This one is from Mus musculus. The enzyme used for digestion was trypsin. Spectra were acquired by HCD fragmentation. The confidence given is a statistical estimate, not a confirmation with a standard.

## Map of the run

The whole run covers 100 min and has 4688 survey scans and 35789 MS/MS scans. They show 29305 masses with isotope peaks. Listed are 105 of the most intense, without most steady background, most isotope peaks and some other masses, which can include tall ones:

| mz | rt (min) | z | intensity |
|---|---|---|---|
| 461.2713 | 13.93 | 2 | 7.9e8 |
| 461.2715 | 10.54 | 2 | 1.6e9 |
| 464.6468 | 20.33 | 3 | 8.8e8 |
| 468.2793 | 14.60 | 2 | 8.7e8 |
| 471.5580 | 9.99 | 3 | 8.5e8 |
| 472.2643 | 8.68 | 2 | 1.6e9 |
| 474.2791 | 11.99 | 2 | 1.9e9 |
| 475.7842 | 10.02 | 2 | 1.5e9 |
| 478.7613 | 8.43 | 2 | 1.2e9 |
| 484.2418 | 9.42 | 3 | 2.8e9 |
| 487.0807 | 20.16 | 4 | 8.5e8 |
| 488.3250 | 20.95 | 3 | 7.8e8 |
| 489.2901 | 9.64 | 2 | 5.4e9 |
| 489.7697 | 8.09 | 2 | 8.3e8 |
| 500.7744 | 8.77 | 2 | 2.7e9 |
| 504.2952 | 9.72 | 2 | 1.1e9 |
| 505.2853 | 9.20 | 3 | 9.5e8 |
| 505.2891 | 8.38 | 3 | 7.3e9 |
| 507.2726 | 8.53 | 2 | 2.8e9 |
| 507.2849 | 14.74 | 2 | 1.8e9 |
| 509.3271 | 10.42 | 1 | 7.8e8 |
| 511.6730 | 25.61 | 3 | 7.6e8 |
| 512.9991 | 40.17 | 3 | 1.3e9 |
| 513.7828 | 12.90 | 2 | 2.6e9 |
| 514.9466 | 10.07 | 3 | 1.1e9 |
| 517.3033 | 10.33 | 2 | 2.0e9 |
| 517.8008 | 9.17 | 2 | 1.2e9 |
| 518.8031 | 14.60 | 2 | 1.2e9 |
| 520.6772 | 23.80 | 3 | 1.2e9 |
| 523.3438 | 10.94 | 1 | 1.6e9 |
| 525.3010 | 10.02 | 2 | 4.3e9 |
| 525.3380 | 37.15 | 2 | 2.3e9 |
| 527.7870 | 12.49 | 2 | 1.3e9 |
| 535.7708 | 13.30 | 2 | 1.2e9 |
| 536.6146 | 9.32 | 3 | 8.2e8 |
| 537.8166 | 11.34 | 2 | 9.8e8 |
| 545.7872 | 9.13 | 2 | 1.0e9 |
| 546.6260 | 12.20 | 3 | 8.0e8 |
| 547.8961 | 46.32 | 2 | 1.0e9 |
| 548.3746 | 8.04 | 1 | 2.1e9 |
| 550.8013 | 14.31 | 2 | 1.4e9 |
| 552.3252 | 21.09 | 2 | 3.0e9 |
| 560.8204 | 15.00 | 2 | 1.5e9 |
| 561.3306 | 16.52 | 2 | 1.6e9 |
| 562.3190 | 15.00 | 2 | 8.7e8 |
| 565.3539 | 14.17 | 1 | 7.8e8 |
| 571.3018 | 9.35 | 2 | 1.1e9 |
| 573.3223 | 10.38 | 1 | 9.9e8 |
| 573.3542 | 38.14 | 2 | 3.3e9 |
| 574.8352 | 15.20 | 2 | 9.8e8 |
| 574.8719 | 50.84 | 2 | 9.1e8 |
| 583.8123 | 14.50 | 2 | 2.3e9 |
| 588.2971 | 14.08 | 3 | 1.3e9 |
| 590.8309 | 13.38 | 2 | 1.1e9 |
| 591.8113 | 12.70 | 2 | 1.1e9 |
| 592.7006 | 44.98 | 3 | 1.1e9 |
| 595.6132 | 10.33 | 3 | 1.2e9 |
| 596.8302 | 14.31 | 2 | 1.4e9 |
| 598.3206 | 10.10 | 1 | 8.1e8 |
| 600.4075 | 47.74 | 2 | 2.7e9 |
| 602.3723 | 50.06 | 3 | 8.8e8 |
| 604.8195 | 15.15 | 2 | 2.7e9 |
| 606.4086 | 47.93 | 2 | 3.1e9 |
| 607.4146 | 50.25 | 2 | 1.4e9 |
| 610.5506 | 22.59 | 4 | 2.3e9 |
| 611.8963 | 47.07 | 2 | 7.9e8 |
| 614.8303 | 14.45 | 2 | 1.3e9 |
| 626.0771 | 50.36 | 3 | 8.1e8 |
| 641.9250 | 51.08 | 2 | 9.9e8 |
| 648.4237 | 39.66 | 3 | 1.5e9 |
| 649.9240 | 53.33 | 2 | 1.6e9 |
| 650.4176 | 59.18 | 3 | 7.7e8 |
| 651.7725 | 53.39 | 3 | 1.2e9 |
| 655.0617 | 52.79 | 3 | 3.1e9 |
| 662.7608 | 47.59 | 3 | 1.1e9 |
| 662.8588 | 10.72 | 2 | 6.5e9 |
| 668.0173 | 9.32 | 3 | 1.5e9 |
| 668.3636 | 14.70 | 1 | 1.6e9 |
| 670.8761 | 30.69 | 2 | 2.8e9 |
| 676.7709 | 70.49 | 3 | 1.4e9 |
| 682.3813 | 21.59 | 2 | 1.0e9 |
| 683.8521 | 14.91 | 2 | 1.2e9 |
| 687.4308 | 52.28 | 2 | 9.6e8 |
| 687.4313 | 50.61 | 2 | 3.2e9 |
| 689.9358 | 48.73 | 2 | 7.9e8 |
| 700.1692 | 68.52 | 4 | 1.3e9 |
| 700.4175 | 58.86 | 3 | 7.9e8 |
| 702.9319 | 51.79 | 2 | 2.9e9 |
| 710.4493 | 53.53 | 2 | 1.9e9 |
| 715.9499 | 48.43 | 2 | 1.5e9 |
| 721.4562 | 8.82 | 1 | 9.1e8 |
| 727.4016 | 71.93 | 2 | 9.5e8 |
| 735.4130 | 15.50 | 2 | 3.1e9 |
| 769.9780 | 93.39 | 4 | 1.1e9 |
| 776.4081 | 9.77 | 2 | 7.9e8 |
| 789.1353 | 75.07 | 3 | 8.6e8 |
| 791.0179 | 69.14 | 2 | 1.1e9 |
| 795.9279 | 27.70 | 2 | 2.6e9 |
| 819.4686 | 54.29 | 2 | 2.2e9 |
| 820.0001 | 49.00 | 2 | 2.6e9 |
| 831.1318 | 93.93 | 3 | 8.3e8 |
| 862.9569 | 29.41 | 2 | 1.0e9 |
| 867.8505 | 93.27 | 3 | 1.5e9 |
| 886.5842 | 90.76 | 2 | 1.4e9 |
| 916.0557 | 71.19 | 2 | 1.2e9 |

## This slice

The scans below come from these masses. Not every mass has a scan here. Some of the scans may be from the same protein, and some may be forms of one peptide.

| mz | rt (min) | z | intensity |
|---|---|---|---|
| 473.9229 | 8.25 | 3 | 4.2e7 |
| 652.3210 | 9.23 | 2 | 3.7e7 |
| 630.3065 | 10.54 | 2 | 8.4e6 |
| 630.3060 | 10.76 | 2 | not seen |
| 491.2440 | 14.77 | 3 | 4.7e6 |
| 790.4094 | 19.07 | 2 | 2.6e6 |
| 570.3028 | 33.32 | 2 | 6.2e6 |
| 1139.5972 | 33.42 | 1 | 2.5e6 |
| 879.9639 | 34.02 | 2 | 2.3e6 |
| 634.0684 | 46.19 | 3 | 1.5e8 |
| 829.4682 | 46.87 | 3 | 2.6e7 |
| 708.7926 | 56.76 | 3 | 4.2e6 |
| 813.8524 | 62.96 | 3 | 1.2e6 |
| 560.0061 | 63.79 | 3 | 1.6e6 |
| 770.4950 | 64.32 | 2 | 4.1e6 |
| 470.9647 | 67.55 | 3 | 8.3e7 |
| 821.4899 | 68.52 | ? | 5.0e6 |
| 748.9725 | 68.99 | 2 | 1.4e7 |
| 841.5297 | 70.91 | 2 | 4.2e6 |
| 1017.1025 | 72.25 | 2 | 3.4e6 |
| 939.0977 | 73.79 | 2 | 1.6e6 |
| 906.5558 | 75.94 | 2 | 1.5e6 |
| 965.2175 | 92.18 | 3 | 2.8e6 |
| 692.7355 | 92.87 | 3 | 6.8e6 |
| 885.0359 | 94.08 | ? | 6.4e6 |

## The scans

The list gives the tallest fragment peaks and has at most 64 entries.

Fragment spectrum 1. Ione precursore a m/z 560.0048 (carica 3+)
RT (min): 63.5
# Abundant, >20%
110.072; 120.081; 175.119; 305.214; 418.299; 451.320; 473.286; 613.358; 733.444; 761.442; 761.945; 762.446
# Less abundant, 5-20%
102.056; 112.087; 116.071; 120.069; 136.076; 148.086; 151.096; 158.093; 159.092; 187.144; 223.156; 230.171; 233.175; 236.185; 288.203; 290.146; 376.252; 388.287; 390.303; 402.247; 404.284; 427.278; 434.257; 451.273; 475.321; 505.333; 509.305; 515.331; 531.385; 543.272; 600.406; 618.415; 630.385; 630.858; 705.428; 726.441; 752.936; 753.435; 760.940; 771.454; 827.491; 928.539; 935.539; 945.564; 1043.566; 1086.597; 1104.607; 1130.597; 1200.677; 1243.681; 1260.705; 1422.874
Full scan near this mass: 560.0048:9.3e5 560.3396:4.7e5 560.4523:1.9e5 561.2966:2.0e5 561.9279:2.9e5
Matched peaks: y1 175.119, y4 630.385, y7 945.564, y7^2 473.286, y10 1260.705, y10^2 630.858, b1 418.299, b2 531.385, b3 618.415, b4 733.444, b6 935.539, y1-17 158.093, y3-17 427.278, y4-17 613.358, y5-17 726.441, y6-17 827.491, y7-17 928.539, y8-17 1043.566, y9-17 1130.597, y10-17 1243.681, b3-18 600.406, a1 390.303, immonium R-17 112.087, immonium W 159.092, cleaved tag 305.214
Peptide: [+304.2071]-ILSDTTLWLRR 99%
Source protein: Pyridoxal-dependent decarboxylase domain-containing protein 1 (Pdxdc1, Q99K01)

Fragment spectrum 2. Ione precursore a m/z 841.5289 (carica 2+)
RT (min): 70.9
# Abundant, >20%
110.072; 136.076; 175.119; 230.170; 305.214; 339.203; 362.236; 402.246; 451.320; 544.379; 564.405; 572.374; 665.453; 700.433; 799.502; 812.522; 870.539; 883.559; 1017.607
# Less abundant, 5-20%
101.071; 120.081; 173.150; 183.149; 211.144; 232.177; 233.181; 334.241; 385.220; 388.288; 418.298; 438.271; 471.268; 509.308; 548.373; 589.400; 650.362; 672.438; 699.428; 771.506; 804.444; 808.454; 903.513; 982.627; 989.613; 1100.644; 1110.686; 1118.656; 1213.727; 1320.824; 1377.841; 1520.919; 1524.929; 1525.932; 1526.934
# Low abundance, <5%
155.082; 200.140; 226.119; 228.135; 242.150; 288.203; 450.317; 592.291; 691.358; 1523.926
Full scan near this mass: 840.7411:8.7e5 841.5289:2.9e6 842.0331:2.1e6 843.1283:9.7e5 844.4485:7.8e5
Matched peaks: y1 451.320, y2 564.405, y3 665.453, y4 812.522, y5 883.559, y6 982.627, y7 1110.686, y9 1320.824, b1 362.236, b3 572.374, b4 700.433, b5 799.502, b6 870.539, b7 1017.607, b8 1118.656, b8-18 1100.644, b9-18 1213.727, a1 334.241, a3 544.379, a4 672.438, a5 771.506, a7 989.613, int. PL-28 183.149, int. QV-28 200.140, int. PL 211.144, int. QV 228.135, int. LQ 242.150, int. PLQ 339.203, int. PLQV 438.271, int. PLQVA 509.308, immonium Q 101.071, immonium F 120.081, cleaved tag 305.214
Peptide: [+304.2071]-GPLQVAFTIK[+304.2071] 99%
Source protein: NADPH:adrenodoxin oxidoreductase, mitochondrial (Fdxr, Q61578)

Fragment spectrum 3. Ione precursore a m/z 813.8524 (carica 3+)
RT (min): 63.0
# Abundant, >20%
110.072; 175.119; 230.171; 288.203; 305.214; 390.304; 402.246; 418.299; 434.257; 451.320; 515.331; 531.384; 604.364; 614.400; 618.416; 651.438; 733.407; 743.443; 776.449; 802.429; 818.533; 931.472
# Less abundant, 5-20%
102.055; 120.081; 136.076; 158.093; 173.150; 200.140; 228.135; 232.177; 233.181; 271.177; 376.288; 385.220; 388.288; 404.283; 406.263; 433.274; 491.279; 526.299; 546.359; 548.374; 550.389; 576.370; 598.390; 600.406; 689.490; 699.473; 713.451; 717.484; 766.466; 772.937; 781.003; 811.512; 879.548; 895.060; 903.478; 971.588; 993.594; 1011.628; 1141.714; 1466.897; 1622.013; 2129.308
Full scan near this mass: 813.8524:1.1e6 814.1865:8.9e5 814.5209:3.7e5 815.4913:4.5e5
Matched peaks: y1 451.320, y2 550.389, y3 651.438, y4 766.466, y5 879.548, y6 993.594, y7^2 713.451, y9 1622.013, y9^2 811.512, y13^2 1011.628, b1 418.299, b2 531.384, b3 618.416, b4 717.484, b5 818.533, b9^2 781.003, b11^2 895.060, b3-18 600.406, b4-18 699.473, a1 390.304, a4 689.490, int. PVK[+304.2071]NID 971.588, cleaved tag 305.214
Peptide: [+304.2071]-IISVTPVK[+304.2071]NIDTVK[+304.2071] 99%
Source protein: Sister chromatid cohesion protein PDS5 homolog A (Pds5a, Q6A026)

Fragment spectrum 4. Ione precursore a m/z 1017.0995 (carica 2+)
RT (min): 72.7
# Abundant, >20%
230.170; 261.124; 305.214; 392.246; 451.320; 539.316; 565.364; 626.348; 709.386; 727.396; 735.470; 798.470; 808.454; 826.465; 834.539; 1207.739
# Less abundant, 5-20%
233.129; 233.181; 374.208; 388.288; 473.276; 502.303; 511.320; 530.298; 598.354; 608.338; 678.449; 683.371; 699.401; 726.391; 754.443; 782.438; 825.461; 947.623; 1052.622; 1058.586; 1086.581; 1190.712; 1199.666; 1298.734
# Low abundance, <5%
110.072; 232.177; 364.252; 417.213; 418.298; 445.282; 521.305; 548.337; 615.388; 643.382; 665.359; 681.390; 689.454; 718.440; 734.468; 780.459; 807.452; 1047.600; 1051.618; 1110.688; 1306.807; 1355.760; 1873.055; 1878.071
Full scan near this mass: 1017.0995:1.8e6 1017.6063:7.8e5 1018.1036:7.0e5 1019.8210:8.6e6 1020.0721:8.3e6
Matched peaks: y1 451.320, y2 565.364, y3 678.449, y4 735.470, y5 834.539, y6 947.623, y7 1110.688, y8 1207.739, y9 1306.807, b1 392.246, b2 539.316, b3 626.348, b4 727.396, b5 826.465, b7 1086.581, b8 1199.666, b9 1298.734, b10 1355.760, y2-17 548.337, y4-17 718.440, y8-17 1190.712, b2-18 521.305, b3-18 608.338, b4-18 709.386, b5-18 808.454, a1 364.252, a2 511.320, a3 598.354, a4 699.401, a5 798.470, a7 1058.586, int. PY-28 233.129, int. PY 261.124, int. PYI 374.208, int. VPYI 473.276, int. PYIVG 530.298, int. PYIVGI 643.382, cleaved tag 305.214
Peptide: [+304.2071]-SFSTVPYIVGINK[+304.2071] 99%
Source protein: Carboxylesterase 1D (Ces1d, Q8VCT4)

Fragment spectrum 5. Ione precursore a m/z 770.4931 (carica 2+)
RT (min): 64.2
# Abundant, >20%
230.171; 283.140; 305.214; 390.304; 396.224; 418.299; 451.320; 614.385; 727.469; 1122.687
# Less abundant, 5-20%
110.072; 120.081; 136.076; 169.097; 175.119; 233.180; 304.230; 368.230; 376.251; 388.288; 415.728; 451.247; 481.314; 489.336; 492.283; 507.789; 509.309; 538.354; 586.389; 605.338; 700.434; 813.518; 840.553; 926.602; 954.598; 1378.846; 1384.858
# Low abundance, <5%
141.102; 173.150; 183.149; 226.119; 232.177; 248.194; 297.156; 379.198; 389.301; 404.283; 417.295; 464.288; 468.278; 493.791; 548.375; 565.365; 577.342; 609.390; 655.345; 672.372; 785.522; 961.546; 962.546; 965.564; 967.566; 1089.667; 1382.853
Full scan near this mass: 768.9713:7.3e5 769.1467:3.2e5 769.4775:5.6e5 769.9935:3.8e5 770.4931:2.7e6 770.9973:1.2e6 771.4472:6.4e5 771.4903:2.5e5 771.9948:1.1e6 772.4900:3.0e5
Matched peaks: y1 451.320, y2 614.385, y3 727.469, y4 840.553, y5 954.598, y7 1122.687, b1 418.299, b3 586.389, b4 700.434, b5 813.518, b6 926.602, b7 1089.667, a1 390.304, a5 785.522, int. PA-28 141.102, int. PA 169.097, int. PAN 283.140, int. PANL 396.224, int. PANLL 509.309, int. PANLLY 672.372, immonium Y 136.076, cleaved tag 305.214
Peptide: [+304.2071]-LPANLLYK[+304.2071] 99%
Source protein: Integrator complex subunit 10 (Ints10, Q8K2A7)

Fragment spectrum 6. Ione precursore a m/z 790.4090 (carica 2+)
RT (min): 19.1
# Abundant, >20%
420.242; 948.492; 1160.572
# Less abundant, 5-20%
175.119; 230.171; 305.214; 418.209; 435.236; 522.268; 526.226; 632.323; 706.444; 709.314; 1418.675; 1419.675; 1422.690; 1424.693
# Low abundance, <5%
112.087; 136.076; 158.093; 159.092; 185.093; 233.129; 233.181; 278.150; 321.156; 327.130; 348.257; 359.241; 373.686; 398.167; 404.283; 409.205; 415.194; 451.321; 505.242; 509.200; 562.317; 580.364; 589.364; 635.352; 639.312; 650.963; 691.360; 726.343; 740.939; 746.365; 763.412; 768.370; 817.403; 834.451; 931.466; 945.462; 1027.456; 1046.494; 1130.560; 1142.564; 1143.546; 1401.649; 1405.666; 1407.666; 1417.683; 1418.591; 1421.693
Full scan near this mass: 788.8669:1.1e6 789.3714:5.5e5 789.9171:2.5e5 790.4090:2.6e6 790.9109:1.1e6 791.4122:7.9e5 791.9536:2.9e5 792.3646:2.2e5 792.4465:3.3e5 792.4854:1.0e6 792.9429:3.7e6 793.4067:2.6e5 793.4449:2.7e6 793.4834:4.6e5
Matched peaks: y1 175.119, y3 435.236, y4 522.268, y5 635.352, y6 763.412, y7 834.451, y8 948.492, y10 1160.572, b1 420.242, b3 632.323, b4 746.365, b5 817.403, b6 945.462, y1-17 158.093, y2-17 321.156, y3-17 418.209, y4-17 505.242, y8-17 931.466, y9-17 1046.494, y10-18 1142.564, y10-17 1143.546, int. SP 185.093, int. PDN 327.130, int. PDNA 398.167, int. PDNAQ 526.226, int. PDNAQI 639.312, immonium R-17 112.087, immonium Y 136.076, cleaved tag 305.214
Peptide: [+304.2071]-DPDNAQISPYR 99%
Source protein: Caspase-8 (Casp8, O89110)

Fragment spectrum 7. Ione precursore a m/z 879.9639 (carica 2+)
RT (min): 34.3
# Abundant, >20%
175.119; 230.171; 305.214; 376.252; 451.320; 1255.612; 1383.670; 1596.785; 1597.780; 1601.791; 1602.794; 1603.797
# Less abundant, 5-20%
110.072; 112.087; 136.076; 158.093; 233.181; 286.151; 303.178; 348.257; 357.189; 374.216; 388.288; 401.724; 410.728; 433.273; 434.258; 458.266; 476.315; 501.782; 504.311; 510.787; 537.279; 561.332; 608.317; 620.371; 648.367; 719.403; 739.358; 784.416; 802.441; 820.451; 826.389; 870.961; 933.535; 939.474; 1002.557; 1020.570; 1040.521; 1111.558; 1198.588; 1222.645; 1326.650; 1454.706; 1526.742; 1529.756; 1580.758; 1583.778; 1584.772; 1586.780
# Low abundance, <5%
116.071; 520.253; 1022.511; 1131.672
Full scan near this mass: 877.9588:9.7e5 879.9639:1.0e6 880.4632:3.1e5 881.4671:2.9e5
Matched peaks: y1 175.119, y3 303.178, y4 374.216, y5 537.279, y6 608.317, y7 739.358, y8 826.389, y9 939.474, y10 1040.521, y11 1111.558, y12 1198.588, y13 1255.612, y14 1326.650, y15 1383.670, b1 376.252, b2 433.273, b3 504.311, b4 561.332, b5 648.367, b6 719.403, b7 820.451, b8 933.535, b9 1020.570, b11 1222.645, y1-17 158.093, y3-17 286.151, y4-17 357.189, y5-17 520.253, y10-18 1022.511, b7-18 802.441, b9-18 1002.557, a1 348.257, a3 476.315, a5 620.371, p-18^2 870.961, immonium R-17 112.087, immonium Y 136.076, cleaved tag 305.214
Peptide: [+304.2071]-AGAGSATLSMAYAGAR 99%
Source protein: Malate dehydrogenase, mitochondrial (Mdh2, P08249)

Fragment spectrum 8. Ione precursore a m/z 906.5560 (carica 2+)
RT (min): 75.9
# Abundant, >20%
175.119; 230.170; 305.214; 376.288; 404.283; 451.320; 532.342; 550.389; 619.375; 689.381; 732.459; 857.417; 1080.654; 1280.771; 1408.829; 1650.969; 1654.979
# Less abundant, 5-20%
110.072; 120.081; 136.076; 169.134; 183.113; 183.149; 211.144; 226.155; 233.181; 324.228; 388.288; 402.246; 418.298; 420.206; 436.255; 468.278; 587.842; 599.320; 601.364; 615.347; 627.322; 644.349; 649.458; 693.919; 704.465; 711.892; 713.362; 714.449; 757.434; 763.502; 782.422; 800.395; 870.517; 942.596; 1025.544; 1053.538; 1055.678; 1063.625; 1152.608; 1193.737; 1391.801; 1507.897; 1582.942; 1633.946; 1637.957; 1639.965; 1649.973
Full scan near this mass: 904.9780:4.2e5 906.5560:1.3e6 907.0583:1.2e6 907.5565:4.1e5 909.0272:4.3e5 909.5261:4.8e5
Matched peaks: y1 175.119, y4 402.246, y6 644.349, y7 757.434, y8 870.517, y10 1080.654, y11 1193.737, y12 1280.771, y13 1408.829, b1 404.283, b2 532.342, b3 619.375, b4 732.459, b6 942.596, b7 1055.678, y6-17 627.322, y10-17 1063.625, y13-17 1391.801, b3-18 601.364, b4-18 714.449, a1 376.288, a4 704.465, int. LP-28 183.149, int. LP 211.144, int. LPL 324.228, cleaved tag 305.214
Peptide: [+304.2071]-VQSLPLLLNQAGVR 99%
Source protein: N-sulfoglucosamine sulfohydrolase (Sgsh, Q9JHK6)
Another precursor seems to contribute: [+304.2071]-YMNSGPVVAM[+15.9949]VWEGLNVVK[+304.2071], 3+, precursor 906.50. Ions: y1 451.320, y2 550.389, b2 599.320, y3 649.458, b3 713.362, y4 763.502, b4 800.395, b5 857.417, b7 1053.538, b8 1152.608

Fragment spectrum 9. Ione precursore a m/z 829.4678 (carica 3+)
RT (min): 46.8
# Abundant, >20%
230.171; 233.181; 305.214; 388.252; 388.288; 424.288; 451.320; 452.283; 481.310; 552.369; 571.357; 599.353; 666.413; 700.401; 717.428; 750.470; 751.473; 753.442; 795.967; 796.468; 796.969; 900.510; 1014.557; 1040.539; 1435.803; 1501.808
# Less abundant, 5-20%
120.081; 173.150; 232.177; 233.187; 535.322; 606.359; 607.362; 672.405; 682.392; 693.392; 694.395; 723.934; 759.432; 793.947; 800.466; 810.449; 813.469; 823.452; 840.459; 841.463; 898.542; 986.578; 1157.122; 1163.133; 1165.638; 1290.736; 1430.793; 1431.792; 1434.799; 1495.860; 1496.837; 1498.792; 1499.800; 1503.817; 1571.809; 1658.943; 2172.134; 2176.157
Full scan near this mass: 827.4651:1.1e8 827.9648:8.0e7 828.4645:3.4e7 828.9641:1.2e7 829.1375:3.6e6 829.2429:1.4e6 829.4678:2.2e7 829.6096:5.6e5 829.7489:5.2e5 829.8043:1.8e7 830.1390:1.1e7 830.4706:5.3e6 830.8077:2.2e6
Matched peaks: y1 451.320, y2 552.369, y3 666.413, y4 753.442, y5 900.510, y6 1014.557, y7^2 723.934, y9 1658.943, b1 452.283, b2 599.353, b3 700.401, b6 1040.539, b8^2 793.947, b3-18 682.392, b4-18 810.449, a1 424.288, a2 571.357, a3 672.405, int. PDK[+304.2071]N 759.432, immonium F 120.081, cleaved tag 305.214
Peptide: [+304.2071]-FFTQPDK[+304.2071]NFSNTK[+304.2071] 99%
Source protein: Sister chromatid cohesion protein PDS5 homolog B (Pds5b, Q4VA53)

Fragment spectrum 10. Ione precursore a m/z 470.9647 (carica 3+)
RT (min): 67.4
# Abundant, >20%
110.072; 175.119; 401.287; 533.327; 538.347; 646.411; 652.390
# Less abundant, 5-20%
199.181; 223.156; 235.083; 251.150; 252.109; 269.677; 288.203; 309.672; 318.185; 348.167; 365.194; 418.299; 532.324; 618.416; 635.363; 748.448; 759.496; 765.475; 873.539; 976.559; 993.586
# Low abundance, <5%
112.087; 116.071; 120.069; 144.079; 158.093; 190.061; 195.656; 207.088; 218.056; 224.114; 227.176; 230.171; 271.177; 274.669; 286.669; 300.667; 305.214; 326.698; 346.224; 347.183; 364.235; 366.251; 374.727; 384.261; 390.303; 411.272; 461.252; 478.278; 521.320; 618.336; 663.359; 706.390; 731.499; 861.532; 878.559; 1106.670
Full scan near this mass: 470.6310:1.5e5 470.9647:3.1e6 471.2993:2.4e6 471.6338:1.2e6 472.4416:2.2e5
Matched peaks: y1 175.119, y2 288.203, y3 401.287, y4 538.347, y4^2 269.677, y5 652.390, y5^2 326.698, y6 765.475, y7 878.559, y8 993.586, b1 418.299, b2 533.327, b3 646.411, b4 759.496, b5 873.539, y1-17 158.093, y2-17 271.177, y3-17 384.261, y4-17 521.320, y5-17 635.363, y5-17^2 318.185, y6-17 748.448, y6-17^2 374.727, y7-17 861.532, y8-17 976.559, a1 390.303, a3 618.416, a4 731.499, int. LL-28 199.181, int. HL-28 223.156, int. NH-28 224.114, int. LL 227.176, int. HL 251.150, int. NH 252.109, int. HLI 364.235, int. LNH 365.194, int. LLNH 478.278, immonium H 110.072, immonium R-17 112.087, cleaved tag 305.214
Peptide: [+304.2071]-IDLLNHLIR 99%
Source protein: Receptor-interacting serine/threonine-protein kinase 1 (Ripk1, Q60855)

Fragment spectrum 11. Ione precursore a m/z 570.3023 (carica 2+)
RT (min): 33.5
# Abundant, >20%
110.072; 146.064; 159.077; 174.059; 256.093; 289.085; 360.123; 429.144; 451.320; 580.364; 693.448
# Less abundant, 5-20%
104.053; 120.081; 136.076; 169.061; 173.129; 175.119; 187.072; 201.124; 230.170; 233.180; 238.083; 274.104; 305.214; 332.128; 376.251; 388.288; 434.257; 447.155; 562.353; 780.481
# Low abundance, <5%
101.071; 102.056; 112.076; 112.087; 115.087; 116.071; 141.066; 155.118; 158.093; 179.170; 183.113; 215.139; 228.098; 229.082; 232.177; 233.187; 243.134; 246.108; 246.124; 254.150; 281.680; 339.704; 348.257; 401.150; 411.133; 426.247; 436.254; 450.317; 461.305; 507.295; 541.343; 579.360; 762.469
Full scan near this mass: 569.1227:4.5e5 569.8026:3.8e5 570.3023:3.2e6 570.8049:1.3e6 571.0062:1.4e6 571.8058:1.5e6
Matched peaks: y1 451.320, y2 580.364, y3 693.448, y4 780.481, b1 174.059, b2 289.085, b3 360.123, b4 447.155, y2-18 562.353, y4-18 762.469, b4-18 429.144, a1 146.064, a3 332.128, int. AS-18 141.066, int. AS 159.077, int. SL-28 173.129, int. SL-18 183.113, int. DA 187.072, int. SL 201.124, int. LE-28 215.139, int. LE 243.134, int. DAS-18 256.093, int. DAS 274.104, immonium E 102.056, immonium M 104.053, cleaved tag 305.214
Peptide: [+42.0106]-MDASLEK[+304.2071] 99%
Source protein: Pyridoxal-dependent decarboxylase domain-containing protein 1 (Pdxdc1, Q99K01)

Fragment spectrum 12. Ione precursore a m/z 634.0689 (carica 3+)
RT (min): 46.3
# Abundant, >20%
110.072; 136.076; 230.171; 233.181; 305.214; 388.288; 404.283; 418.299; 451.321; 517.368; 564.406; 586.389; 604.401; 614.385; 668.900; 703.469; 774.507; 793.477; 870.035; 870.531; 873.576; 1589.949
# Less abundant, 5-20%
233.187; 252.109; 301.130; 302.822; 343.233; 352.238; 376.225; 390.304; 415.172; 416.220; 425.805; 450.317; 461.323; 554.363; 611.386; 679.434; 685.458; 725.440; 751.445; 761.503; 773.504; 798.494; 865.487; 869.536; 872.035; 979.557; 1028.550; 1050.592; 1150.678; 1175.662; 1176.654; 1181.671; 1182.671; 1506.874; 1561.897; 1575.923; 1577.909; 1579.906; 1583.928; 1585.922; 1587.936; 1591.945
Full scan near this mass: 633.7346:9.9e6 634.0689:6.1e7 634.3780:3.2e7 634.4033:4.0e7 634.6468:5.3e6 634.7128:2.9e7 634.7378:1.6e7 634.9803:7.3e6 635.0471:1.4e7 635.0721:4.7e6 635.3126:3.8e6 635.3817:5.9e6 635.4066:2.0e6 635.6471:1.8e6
Matched peaks: y1 451.321, y2 564.406, y3 679.434, y4 793.477, y5 979.557, y6 1050.592, b1 418.299, b2^2 425.805, b3^2 461.323, b4^2 554.363, b5^2 611.386, b6^2 668.900, b7^2 725.440, a1 390.304, cleaved tag 305.214
Peptide: [+304.2071]-LK[+304.2071]AWNDIK[+304.2071] 99%
Source protein: Large ribosomal subunit protein uL4 (Rpl4, Q9D8E6)
Another precursor seems to contribute: [+304.2071]-VLSVAVYNHYK[+304.2071], 3+, precursor 634.38. Ions: b2 517.368, b3 604.401, y2 614.385, b4 703.469, y3 751.445, b5 774.507, y4 865.487, b6 873.576, y5 1028.550, b8 1150.678

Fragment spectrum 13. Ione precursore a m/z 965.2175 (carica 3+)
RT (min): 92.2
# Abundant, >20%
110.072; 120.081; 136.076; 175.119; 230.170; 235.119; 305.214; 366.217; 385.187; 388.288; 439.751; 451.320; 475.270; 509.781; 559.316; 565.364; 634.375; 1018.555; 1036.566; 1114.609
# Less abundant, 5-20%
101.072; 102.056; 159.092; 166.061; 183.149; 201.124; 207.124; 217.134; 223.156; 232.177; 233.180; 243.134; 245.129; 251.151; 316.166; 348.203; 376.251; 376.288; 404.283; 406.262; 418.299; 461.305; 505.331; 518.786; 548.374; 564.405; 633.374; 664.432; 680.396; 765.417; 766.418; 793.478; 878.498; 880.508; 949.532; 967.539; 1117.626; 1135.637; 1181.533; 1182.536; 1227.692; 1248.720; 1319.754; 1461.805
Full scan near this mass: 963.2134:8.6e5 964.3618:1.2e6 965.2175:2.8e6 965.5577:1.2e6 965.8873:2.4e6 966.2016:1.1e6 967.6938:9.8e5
Matched peaks: y1 451.320, y2 565.364, y3 664.432, y4 793.478, y5 880.508, y6 967.539, y7 1114.609, y8 1227.692, y10 1461.805, b1 406.262, b2 505.331, b3 634.375, b5 878.498, b6 949.532, b7 1036.566, b8 1135.637, b9 1248.720, b10 1319.754, y6-18^2 475.270, b7-18 1018.555, b8-18 1117.626, int. PH-28 207.124, int. PF-28 217.134, int. HL-28 223.156, int. PH 235.119, int. PF 245.129, int. HL 251.151, int. PFA 316.166, int. LPH 348.203, immonium E 102.056, immonium H 110.072, immonium F 120.081, cleaved tag 305.214
Peptide: [+304.2071]-TVEPFASVIALPHLFSSEVNK[+304.2071] 99%
Source protein: Large ribosomal subunit protein uL1m (Mrpl1, Q99N96)

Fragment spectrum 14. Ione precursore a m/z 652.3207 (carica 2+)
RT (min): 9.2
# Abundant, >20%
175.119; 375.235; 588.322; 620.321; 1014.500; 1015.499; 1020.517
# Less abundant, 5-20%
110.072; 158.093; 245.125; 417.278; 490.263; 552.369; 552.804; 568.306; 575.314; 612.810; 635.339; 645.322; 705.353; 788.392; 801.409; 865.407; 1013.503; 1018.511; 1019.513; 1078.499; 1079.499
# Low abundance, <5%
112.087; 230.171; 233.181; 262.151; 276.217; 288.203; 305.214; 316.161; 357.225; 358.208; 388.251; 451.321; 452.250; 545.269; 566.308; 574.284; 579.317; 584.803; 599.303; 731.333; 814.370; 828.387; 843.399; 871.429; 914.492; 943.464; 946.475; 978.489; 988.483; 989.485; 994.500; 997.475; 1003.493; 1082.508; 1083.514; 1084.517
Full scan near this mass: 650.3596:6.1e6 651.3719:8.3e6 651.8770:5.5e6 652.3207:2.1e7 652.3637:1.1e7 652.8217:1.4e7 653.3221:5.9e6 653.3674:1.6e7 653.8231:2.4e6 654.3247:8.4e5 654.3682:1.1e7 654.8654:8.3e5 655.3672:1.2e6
Matched peaks: y1 175.119, y2 262.151, y3 375.235, y4 490.263, y6 705.353, b1 452.250, b4 814.370, y1-17 158.093, y2-17 245.125, y3-18 357.225, y3-17 358.208, y5-17 574.284, y7-64 788.392, b5-64 865.407, b6-64 978.489, p-64^2 620.321, immonium R-17 112.087, cleaved tag 305.214
Peptide: [+304.2071]-M[+15.9949]M[+15.9949]NTDLSR 99%
Source protein: Large ribosomal subunit protein uL4 (Rpl4, Q9D8E6)

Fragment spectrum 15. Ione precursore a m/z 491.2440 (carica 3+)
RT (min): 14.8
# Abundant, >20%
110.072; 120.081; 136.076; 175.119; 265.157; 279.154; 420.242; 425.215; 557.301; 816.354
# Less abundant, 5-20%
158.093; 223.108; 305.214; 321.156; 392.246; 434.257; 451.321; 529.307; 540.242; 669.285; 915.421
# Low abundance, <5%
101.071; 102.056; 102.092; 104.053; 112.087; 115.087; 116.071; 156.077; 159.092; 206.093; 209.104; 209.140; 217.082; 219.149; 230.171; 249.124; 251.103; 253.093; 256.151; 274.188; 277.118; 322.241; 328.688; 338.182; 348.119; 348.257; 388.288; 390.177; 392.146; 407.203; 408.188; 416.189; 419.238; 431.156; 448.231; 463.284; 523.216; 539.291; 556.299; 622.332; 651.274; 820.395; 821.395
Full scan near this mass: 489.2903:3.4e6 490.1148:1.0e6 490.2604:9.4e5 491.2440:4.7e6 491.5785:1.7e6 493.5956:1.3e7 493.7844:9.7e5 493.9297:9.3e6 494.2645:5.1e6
Matched peaks: y1 175.119, y2 338.182, y3 425.215, y4 540.242, y5 669.285, y6 816.354, y7 915.421, b1 420.242, b2 557.301, b2^2 279.154, b3^2 328.688, y1-17 158.093, y2-17 321.156, y3-18 407.203, y3-17 408.188, y4-17 523.216, y5-18 651.274, b2-18 539.291, a1 392.246, a2 529.307, int. SY-28 223.108, int. FE-28 249.124, int. SY 251.103, int. FE 277.118, int. FED 392.146, immonium E 102.056, immonium H 110.072, immonium R-17 112.087, immonium F 120.081, immonium Y 136.076, cleaved tag 305.214
Peptide: [+304.2071]-DHVFEDSYR 99%
Source protein: E3 ubiquitin-protein ligase HUWE1 (Huwe1, Q7TMY8)

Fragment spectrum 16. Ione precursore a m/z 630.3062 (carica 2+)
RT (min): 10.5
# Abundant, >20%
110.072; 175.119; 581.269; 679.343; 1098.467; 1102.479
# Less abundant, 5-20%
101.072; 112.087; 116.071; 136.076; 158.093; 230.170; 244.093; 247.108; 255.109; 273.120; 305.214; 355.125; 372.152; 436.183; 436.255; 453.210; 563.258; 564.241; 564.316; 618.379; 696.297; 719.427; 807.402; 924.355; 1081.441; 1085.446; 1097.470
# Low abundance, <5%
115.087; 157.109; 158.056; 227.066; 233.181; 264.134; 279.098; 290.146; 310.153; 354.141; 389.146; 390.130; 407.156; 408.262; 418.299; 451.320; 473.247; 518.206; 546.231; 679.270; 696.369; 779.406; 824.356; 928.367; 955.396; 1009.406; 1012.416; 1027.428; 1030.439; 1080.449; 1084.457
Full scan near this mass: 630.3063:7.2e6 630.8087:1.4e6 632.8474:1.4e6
Matched peaks: y1 175.119, y2 290.146, y3 453.210, y4 581.269, y5 696.297, y6 824.356, b1 436.255, b2 564.316, b3 679.343, b4 807.402, y1-18 157.109, y1-17 158.093, y2-17 273.120, y3-17 436.183, y4-18 563.258, y4-17 564.241, y5-17 679.270, a1 408.262, a4 779.406, int. QD 244.093, int. YD 279.098, int. QDQ 372.152, int. DQY 407.156, immonium Q 101.072, immonium R-17 112.087, immonium Y 136.076, cleaved tag 305.214
Peptide: [+304.2071]-MQDQYDR 99%
Source protein: Pyrin and HIN domain-containing protein 1 (Pyhin1, Q8BV49)

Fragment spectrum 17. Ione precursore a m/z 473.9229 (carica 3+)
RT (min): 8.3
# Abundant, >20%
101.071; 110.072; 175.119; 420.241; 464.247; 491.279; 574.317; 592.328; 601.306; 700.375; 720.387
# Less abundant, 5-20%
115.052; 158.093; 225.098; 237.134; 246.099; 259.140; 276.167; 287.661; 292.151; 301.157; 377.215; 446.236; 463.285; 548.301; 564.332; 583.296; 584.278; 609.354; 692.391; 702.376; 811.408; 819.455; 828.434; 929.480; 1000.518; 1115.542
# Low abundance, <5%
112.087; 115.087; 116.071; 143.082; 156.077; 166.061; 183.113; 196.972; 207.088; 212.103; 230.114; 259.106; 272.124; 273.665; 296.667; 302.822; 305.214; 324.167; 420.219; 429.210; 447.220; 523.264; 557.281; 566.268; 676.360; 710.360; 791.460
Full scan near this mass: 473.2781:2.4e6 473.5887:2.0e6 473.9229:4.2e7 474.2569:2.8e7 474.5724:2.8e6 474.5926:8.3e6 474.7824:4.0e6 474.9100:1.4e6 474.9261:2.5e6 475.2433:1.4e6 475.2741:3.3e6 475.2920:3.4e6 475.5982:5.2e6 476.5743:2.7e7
Matched peaks: y1 175.119, y2 276.167, y3 377.215, y4 464.247, y5 601.306, y5^2 301.157, y6 700.375, y7 828.434, y8 929.480, y9 1000.518, b1 420.241, b2 491.279, b3 592.328, b4 720.387, b5 819.455, y1-17 158.093, y2-17 259.140, y4-18 446.236, y4-17 447.220, y5-18 583.296, y5-17 584.278, y5-18^2 292.151, y7-17 811.408, b3-18 574.317, b4-18 702.376, a2 463.285, a3 564.332, a4 692.391, a5 791.460, int. HS-18 207.088, int. TQ-18 212.103, int. HS 225.098, int. TQ 230.114, int. VH 237.134, int. VHS 324.167, immonium Q 101.071, immonium H 110.072, immonium R-17 112.087, cleaved tag 305.214
Peptide: [+304.2071]-DATQVHSTTR 99%
Source protein: Interferon regulatory factor 2-binding protein 2 (Irf2bp2, E9Q1P8)

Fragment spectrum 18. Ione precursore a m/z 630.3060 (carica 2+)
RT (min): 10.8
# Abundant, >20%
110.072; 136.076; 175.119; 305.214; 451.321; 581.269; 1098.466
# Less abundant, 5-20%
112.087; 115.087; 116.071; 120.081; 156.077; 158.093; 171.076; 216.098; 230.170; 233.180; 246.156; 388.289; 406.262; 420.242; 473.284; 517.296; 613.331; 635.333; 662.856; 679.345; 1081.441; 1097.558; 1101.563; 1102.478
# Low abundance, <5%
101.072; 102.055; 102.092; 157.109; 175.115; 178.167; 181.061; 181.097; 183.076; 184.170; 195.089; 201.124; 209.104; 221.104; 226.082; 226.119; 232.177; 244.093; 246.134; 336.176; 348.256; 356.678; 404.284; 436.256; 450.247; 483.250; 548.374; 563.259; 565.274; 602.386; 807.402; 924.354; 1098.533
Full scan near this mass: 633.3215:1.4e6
Same precursor as scan 16 and at about the same time. The peaks in common include that scan's b1, b3, b4, y1 and y4.
Matched peaks: y1 175.119, y4 581.269, b1 436.256, b3 679.345, b4 807.402, y1-18 157.109, y1-17 158.093, y4-18 563.259, immonium Q 101.072, immonium R-17 112.087, immonium Y 136.076, cleaved tag 305.214
Peptide: [+304.2071]-MQDQYDR 80%
Source protein: Pyrin and HIN domain-containing protein 1 (Pyhin1, Q8BV49), if the peptide is right

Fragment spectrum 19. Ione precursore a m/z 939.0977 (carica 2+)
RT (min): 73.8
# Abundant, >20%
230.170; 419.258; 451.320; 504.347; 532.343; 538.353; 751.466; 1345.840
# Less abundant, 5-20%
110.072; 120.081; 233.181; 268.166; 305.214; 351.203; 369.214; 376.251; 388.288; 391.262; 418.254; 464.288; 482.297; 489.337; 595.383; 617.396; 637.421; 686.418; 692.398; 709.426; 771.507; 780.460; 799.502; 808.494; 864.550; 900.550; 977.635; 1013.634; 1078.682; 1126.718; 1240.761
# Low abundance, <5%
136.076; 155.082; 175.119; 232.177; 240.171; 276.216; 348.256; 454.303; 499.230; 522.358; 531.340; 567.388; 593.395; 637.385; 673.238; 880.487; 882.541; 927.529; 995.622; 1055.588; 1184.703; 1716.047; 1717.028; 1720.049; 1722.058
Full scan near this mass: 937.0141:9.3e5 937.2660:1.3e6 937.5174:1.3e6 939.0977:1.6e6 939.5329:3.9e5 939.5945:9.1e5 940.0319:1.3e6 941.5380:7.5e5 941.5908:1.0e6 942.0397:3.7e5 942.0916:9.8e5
Matched peaks: y1 451.320, y2 538.353, y3 637.421, y4 751.466, y5 864.550, y6 977.635, y7 1078.682, y10 1345.840, b1 419.258, b2 532.343, b4 686.418, b5 799.502, b6 900.550, b7 1013.634, b8 1126.718, b9 1240.761, b6-18 882.541, b7-18 995.622, a1 391.262, a2 504.347, a5 771.507, int. PG 155.082, int. IPG 268.166, int. PGIT 369.214, int. PGITL 482.297, int. PGITLL 595.383, cleaved tag 305.214
Peptide: [+304.2071]-NIPGITLLNVSK[+304.2071] 90%
Source protein: Large ribosomal subunit protein uL4 (Rpl4, Q9D8E6)
Another precursor seems to contribute: [+304.2071]-ALQYFAGWADK[+304.2071], 2+, precursor 939.52. Ions: b2 489.337, b3 617.396, y3 637.385, b4 780.460, y5 880.487, b5 927.529, b7 1055.588

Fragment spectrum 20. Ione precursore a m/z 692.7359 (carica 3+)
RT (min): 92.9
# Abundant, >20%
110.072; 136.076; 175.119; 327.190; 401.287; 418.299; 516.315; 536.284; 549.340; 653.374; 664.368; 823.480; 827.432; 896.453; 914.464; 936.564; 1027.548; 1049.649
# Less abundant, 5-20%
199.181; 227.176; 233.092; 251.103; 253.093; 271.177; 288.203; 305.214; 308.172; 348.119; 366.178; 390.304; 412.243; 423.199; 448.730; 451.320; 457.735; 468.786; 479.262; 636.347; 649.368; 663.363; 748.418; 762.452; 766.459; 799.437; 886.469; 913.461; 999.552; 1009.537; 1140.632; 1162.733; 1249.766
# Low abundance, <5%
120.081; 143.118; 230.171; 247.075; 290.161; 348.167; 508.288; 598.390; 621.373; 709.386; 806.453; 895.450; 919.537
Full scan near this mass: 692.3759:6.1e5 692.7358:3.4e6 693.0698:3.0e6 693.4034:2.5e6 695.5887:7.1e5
Matched peaks: y1 175.119, y2 288.203, y3 401.287, y4 516.315, y5 653.374, y5^2 327.190, y6 766.459, y7 823.480, y7^2 412.243, y8 936.564, y8^2 468.786, y9 1049.649, y10 1162.733, y11 1249.766, b1 418.299, b2 549.340, b3 664.368, b4 827.432, b5 914.464, b6 1027.548, b7 1140.632, y2-17 271.177, y5-17 636.347, y7-17 806.453, y8-17 919.537, b5-18 896.453, b6-18 1009.537, a1 390.304, a4 799.437, a5 886.469, a6 999.552, int. LL-28 199.181, int. LL 227.176, int. YS-18 233.092, int. MD 247.075, int. YS 251.103, int. HD 253.093, int. GIH 308.172, int. IHD 366.178, int. GIHD 423.199, int. IHDI 479.262, immonium H 110.072, immonium Y 136.076, cleaved tag 305.214
Peptide: [+304.2071]-IMDYSLLLGIHDIIR 99%
Source protein: Phosphatidylinositol 5-phosphate 4-kinase type-2 gamma (Pip4k2c, Q91XU3)

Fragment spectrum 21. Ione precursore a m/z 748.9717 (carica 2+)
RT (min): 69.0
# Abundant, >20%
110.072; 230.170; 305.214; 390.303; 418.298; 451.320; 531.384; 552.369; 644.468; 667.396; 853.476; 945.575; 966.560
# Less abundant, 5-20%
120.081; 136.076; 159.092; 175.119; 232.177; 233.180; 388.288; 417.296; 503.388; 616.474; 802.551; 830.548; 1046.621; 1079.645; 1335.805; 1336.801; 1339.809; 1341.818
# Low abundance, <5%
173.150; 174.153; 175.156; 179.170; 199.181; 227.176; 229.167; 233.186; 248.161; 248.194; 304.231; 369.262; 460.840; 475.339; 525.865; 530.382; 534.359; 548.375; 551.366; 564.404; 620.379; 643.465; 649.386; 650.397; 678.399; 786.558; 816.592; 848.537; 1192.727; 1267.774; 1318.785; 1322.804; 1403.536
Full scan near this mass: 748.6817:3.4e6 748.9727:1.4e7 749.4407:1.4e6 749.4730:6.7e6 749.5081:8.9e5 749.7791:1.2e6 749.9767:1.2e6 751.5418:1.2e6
Matched peaks: y1 451.320, y2 552.369, y3 667.396, y4 853.476, y5 966.560, y6 1079.645, b1 418.298, b2 531.384, b3 644.468, b4 830.548, b5 945.575, b6 1046.621, y2-18 534.359, y3-18 649.386, a1 390.303, a2 503.388, a3 616.474, a4 802.551, int. LL-28 199.181, int. LL 227.176, immonium W 159.092, cleaved tag 305.214
Peptide: [+304.2071]-LLLWDTK[+304.2071] 99%
Source protein: WD repeat-containing protein 91 (Wdr91, Q7TMQ7)

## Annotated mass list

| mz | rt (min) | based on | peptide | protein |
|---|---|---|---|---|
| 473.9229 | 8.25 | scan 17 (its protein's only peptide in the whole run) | [+304.2071]-DATQVHSTTR | Irf2bp2 (rests on one peptide) |
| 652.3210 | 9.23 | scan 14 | [+304.2071]-M[+15.9949]M[+15.9949]NTDLSR | Rpl4 |
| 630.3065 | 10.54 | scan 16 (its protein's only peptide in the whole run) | [+304.2071]-MQDQYDR | Pyhin1 (rests on one peptide) |
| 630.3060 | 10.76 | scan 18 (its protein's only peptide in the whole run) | [+304.2071]-MQDQYDR (uncertain) | Pyhin1, if the peptide is right (rests on one peptide) |
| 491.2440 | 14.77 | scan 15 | [+304.2071]-DHVFEDSYR | Huwe1 |
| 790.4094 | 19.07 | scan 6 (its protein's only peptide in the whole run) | [+304.2071]-DPDNAQISPYR | Casp8 (rests on one peptide) |
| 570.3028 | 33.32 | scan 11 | [+42.0106]-MDASLEK[+304.2071] | Pdxdc1 |
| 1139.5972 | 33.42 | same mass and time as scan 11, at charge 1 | [+42.0106]-MDASLEK[+304.2071] | Pdxdc1 |
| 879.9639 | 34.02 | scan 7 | [+304.2071]-AGAGSATLSMAYAGAR | Mdh2 |
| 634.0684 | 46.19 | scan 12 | [+304.2071]-LK[+304.2071]AWNDIK[+304.2071] | Rpl4 |
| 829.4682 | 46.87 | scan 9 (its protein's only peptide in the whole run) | [+304.2071]-FFTQPDK[+304.2071]NFSNTK[+304.2071] | Pds5b (rests on one peptide) |
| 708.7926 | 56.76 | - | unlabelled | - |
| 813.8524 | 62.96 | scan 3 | [+304.2071]-IISVTPVK[+304.2071]NIDTVK[+304.2071] | Pds5a |
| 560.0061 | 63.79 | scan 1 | [+304.2071]-ILSDTTLWLRR | Pdxdc1 |
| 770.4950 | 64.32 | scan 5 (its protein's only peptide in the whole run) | [+304.2071]-LPANLLYK[+304.2071] | Ints10 (rests on one peptide) |
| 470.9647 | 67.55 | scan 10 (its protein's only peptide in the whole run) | [+304.2071]-IDLLNHLIR | Ripk1 (rests on one peptide) |
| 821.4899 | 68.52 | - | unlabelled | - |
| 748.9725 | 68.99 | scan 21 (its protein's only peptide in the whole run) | [+304.2071]-LLLWDTK[+304.2071] | Wdr91 (rests on one peptide) |
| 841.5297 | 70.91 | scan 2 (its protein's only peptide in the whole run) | [+304.2071]-GPLQVAFTIK[+304.2071] | Fdxr (rests on one peptide) |
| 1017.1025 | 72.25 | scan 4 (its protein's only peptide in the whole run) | [+304.2071]-SFSTVPYIVGINK[+304.2071] | Ces1d (rests on one peptide) |
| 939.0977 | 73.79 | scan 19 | [+304.2071]-NIPGITLLNVSK[+304.2071] | Rpl4 |
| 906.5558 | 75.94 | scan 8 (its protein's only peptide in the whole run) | [+304.2071]-VQSLPLLLNQAGVR | Sgsh (rests on one peptide) |
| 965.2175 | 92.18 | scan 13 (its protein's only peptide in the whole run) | [+304.2071]-TVEPFASVIALPHLFSSEVNK[+304.2071] | Mrpl1 (rests on one peptide) |
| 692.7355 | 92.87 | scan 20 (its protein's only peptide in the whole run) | [+304.2071]-IMDYSLLLGIHDIIR | Pip4k2c (rests on one peptide) |
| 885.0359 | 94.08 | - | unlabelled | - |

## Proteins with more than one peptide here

- Scans 1 and 11: 2 peptides of Pyridoxal-dependent decarboxylase domain-containing protein 1 (Pdxdc1, Q99K01). These scans cover residues 1-7 and 117-127 of its 787 residues.
- Scans 12, 14 and 19: 3 peptides of Large ribosomal subunit protein uL4 (Rpl4, Q9D8E6). These scans cover residues 174-181, 223-234 and 284-291 of its 419 residues.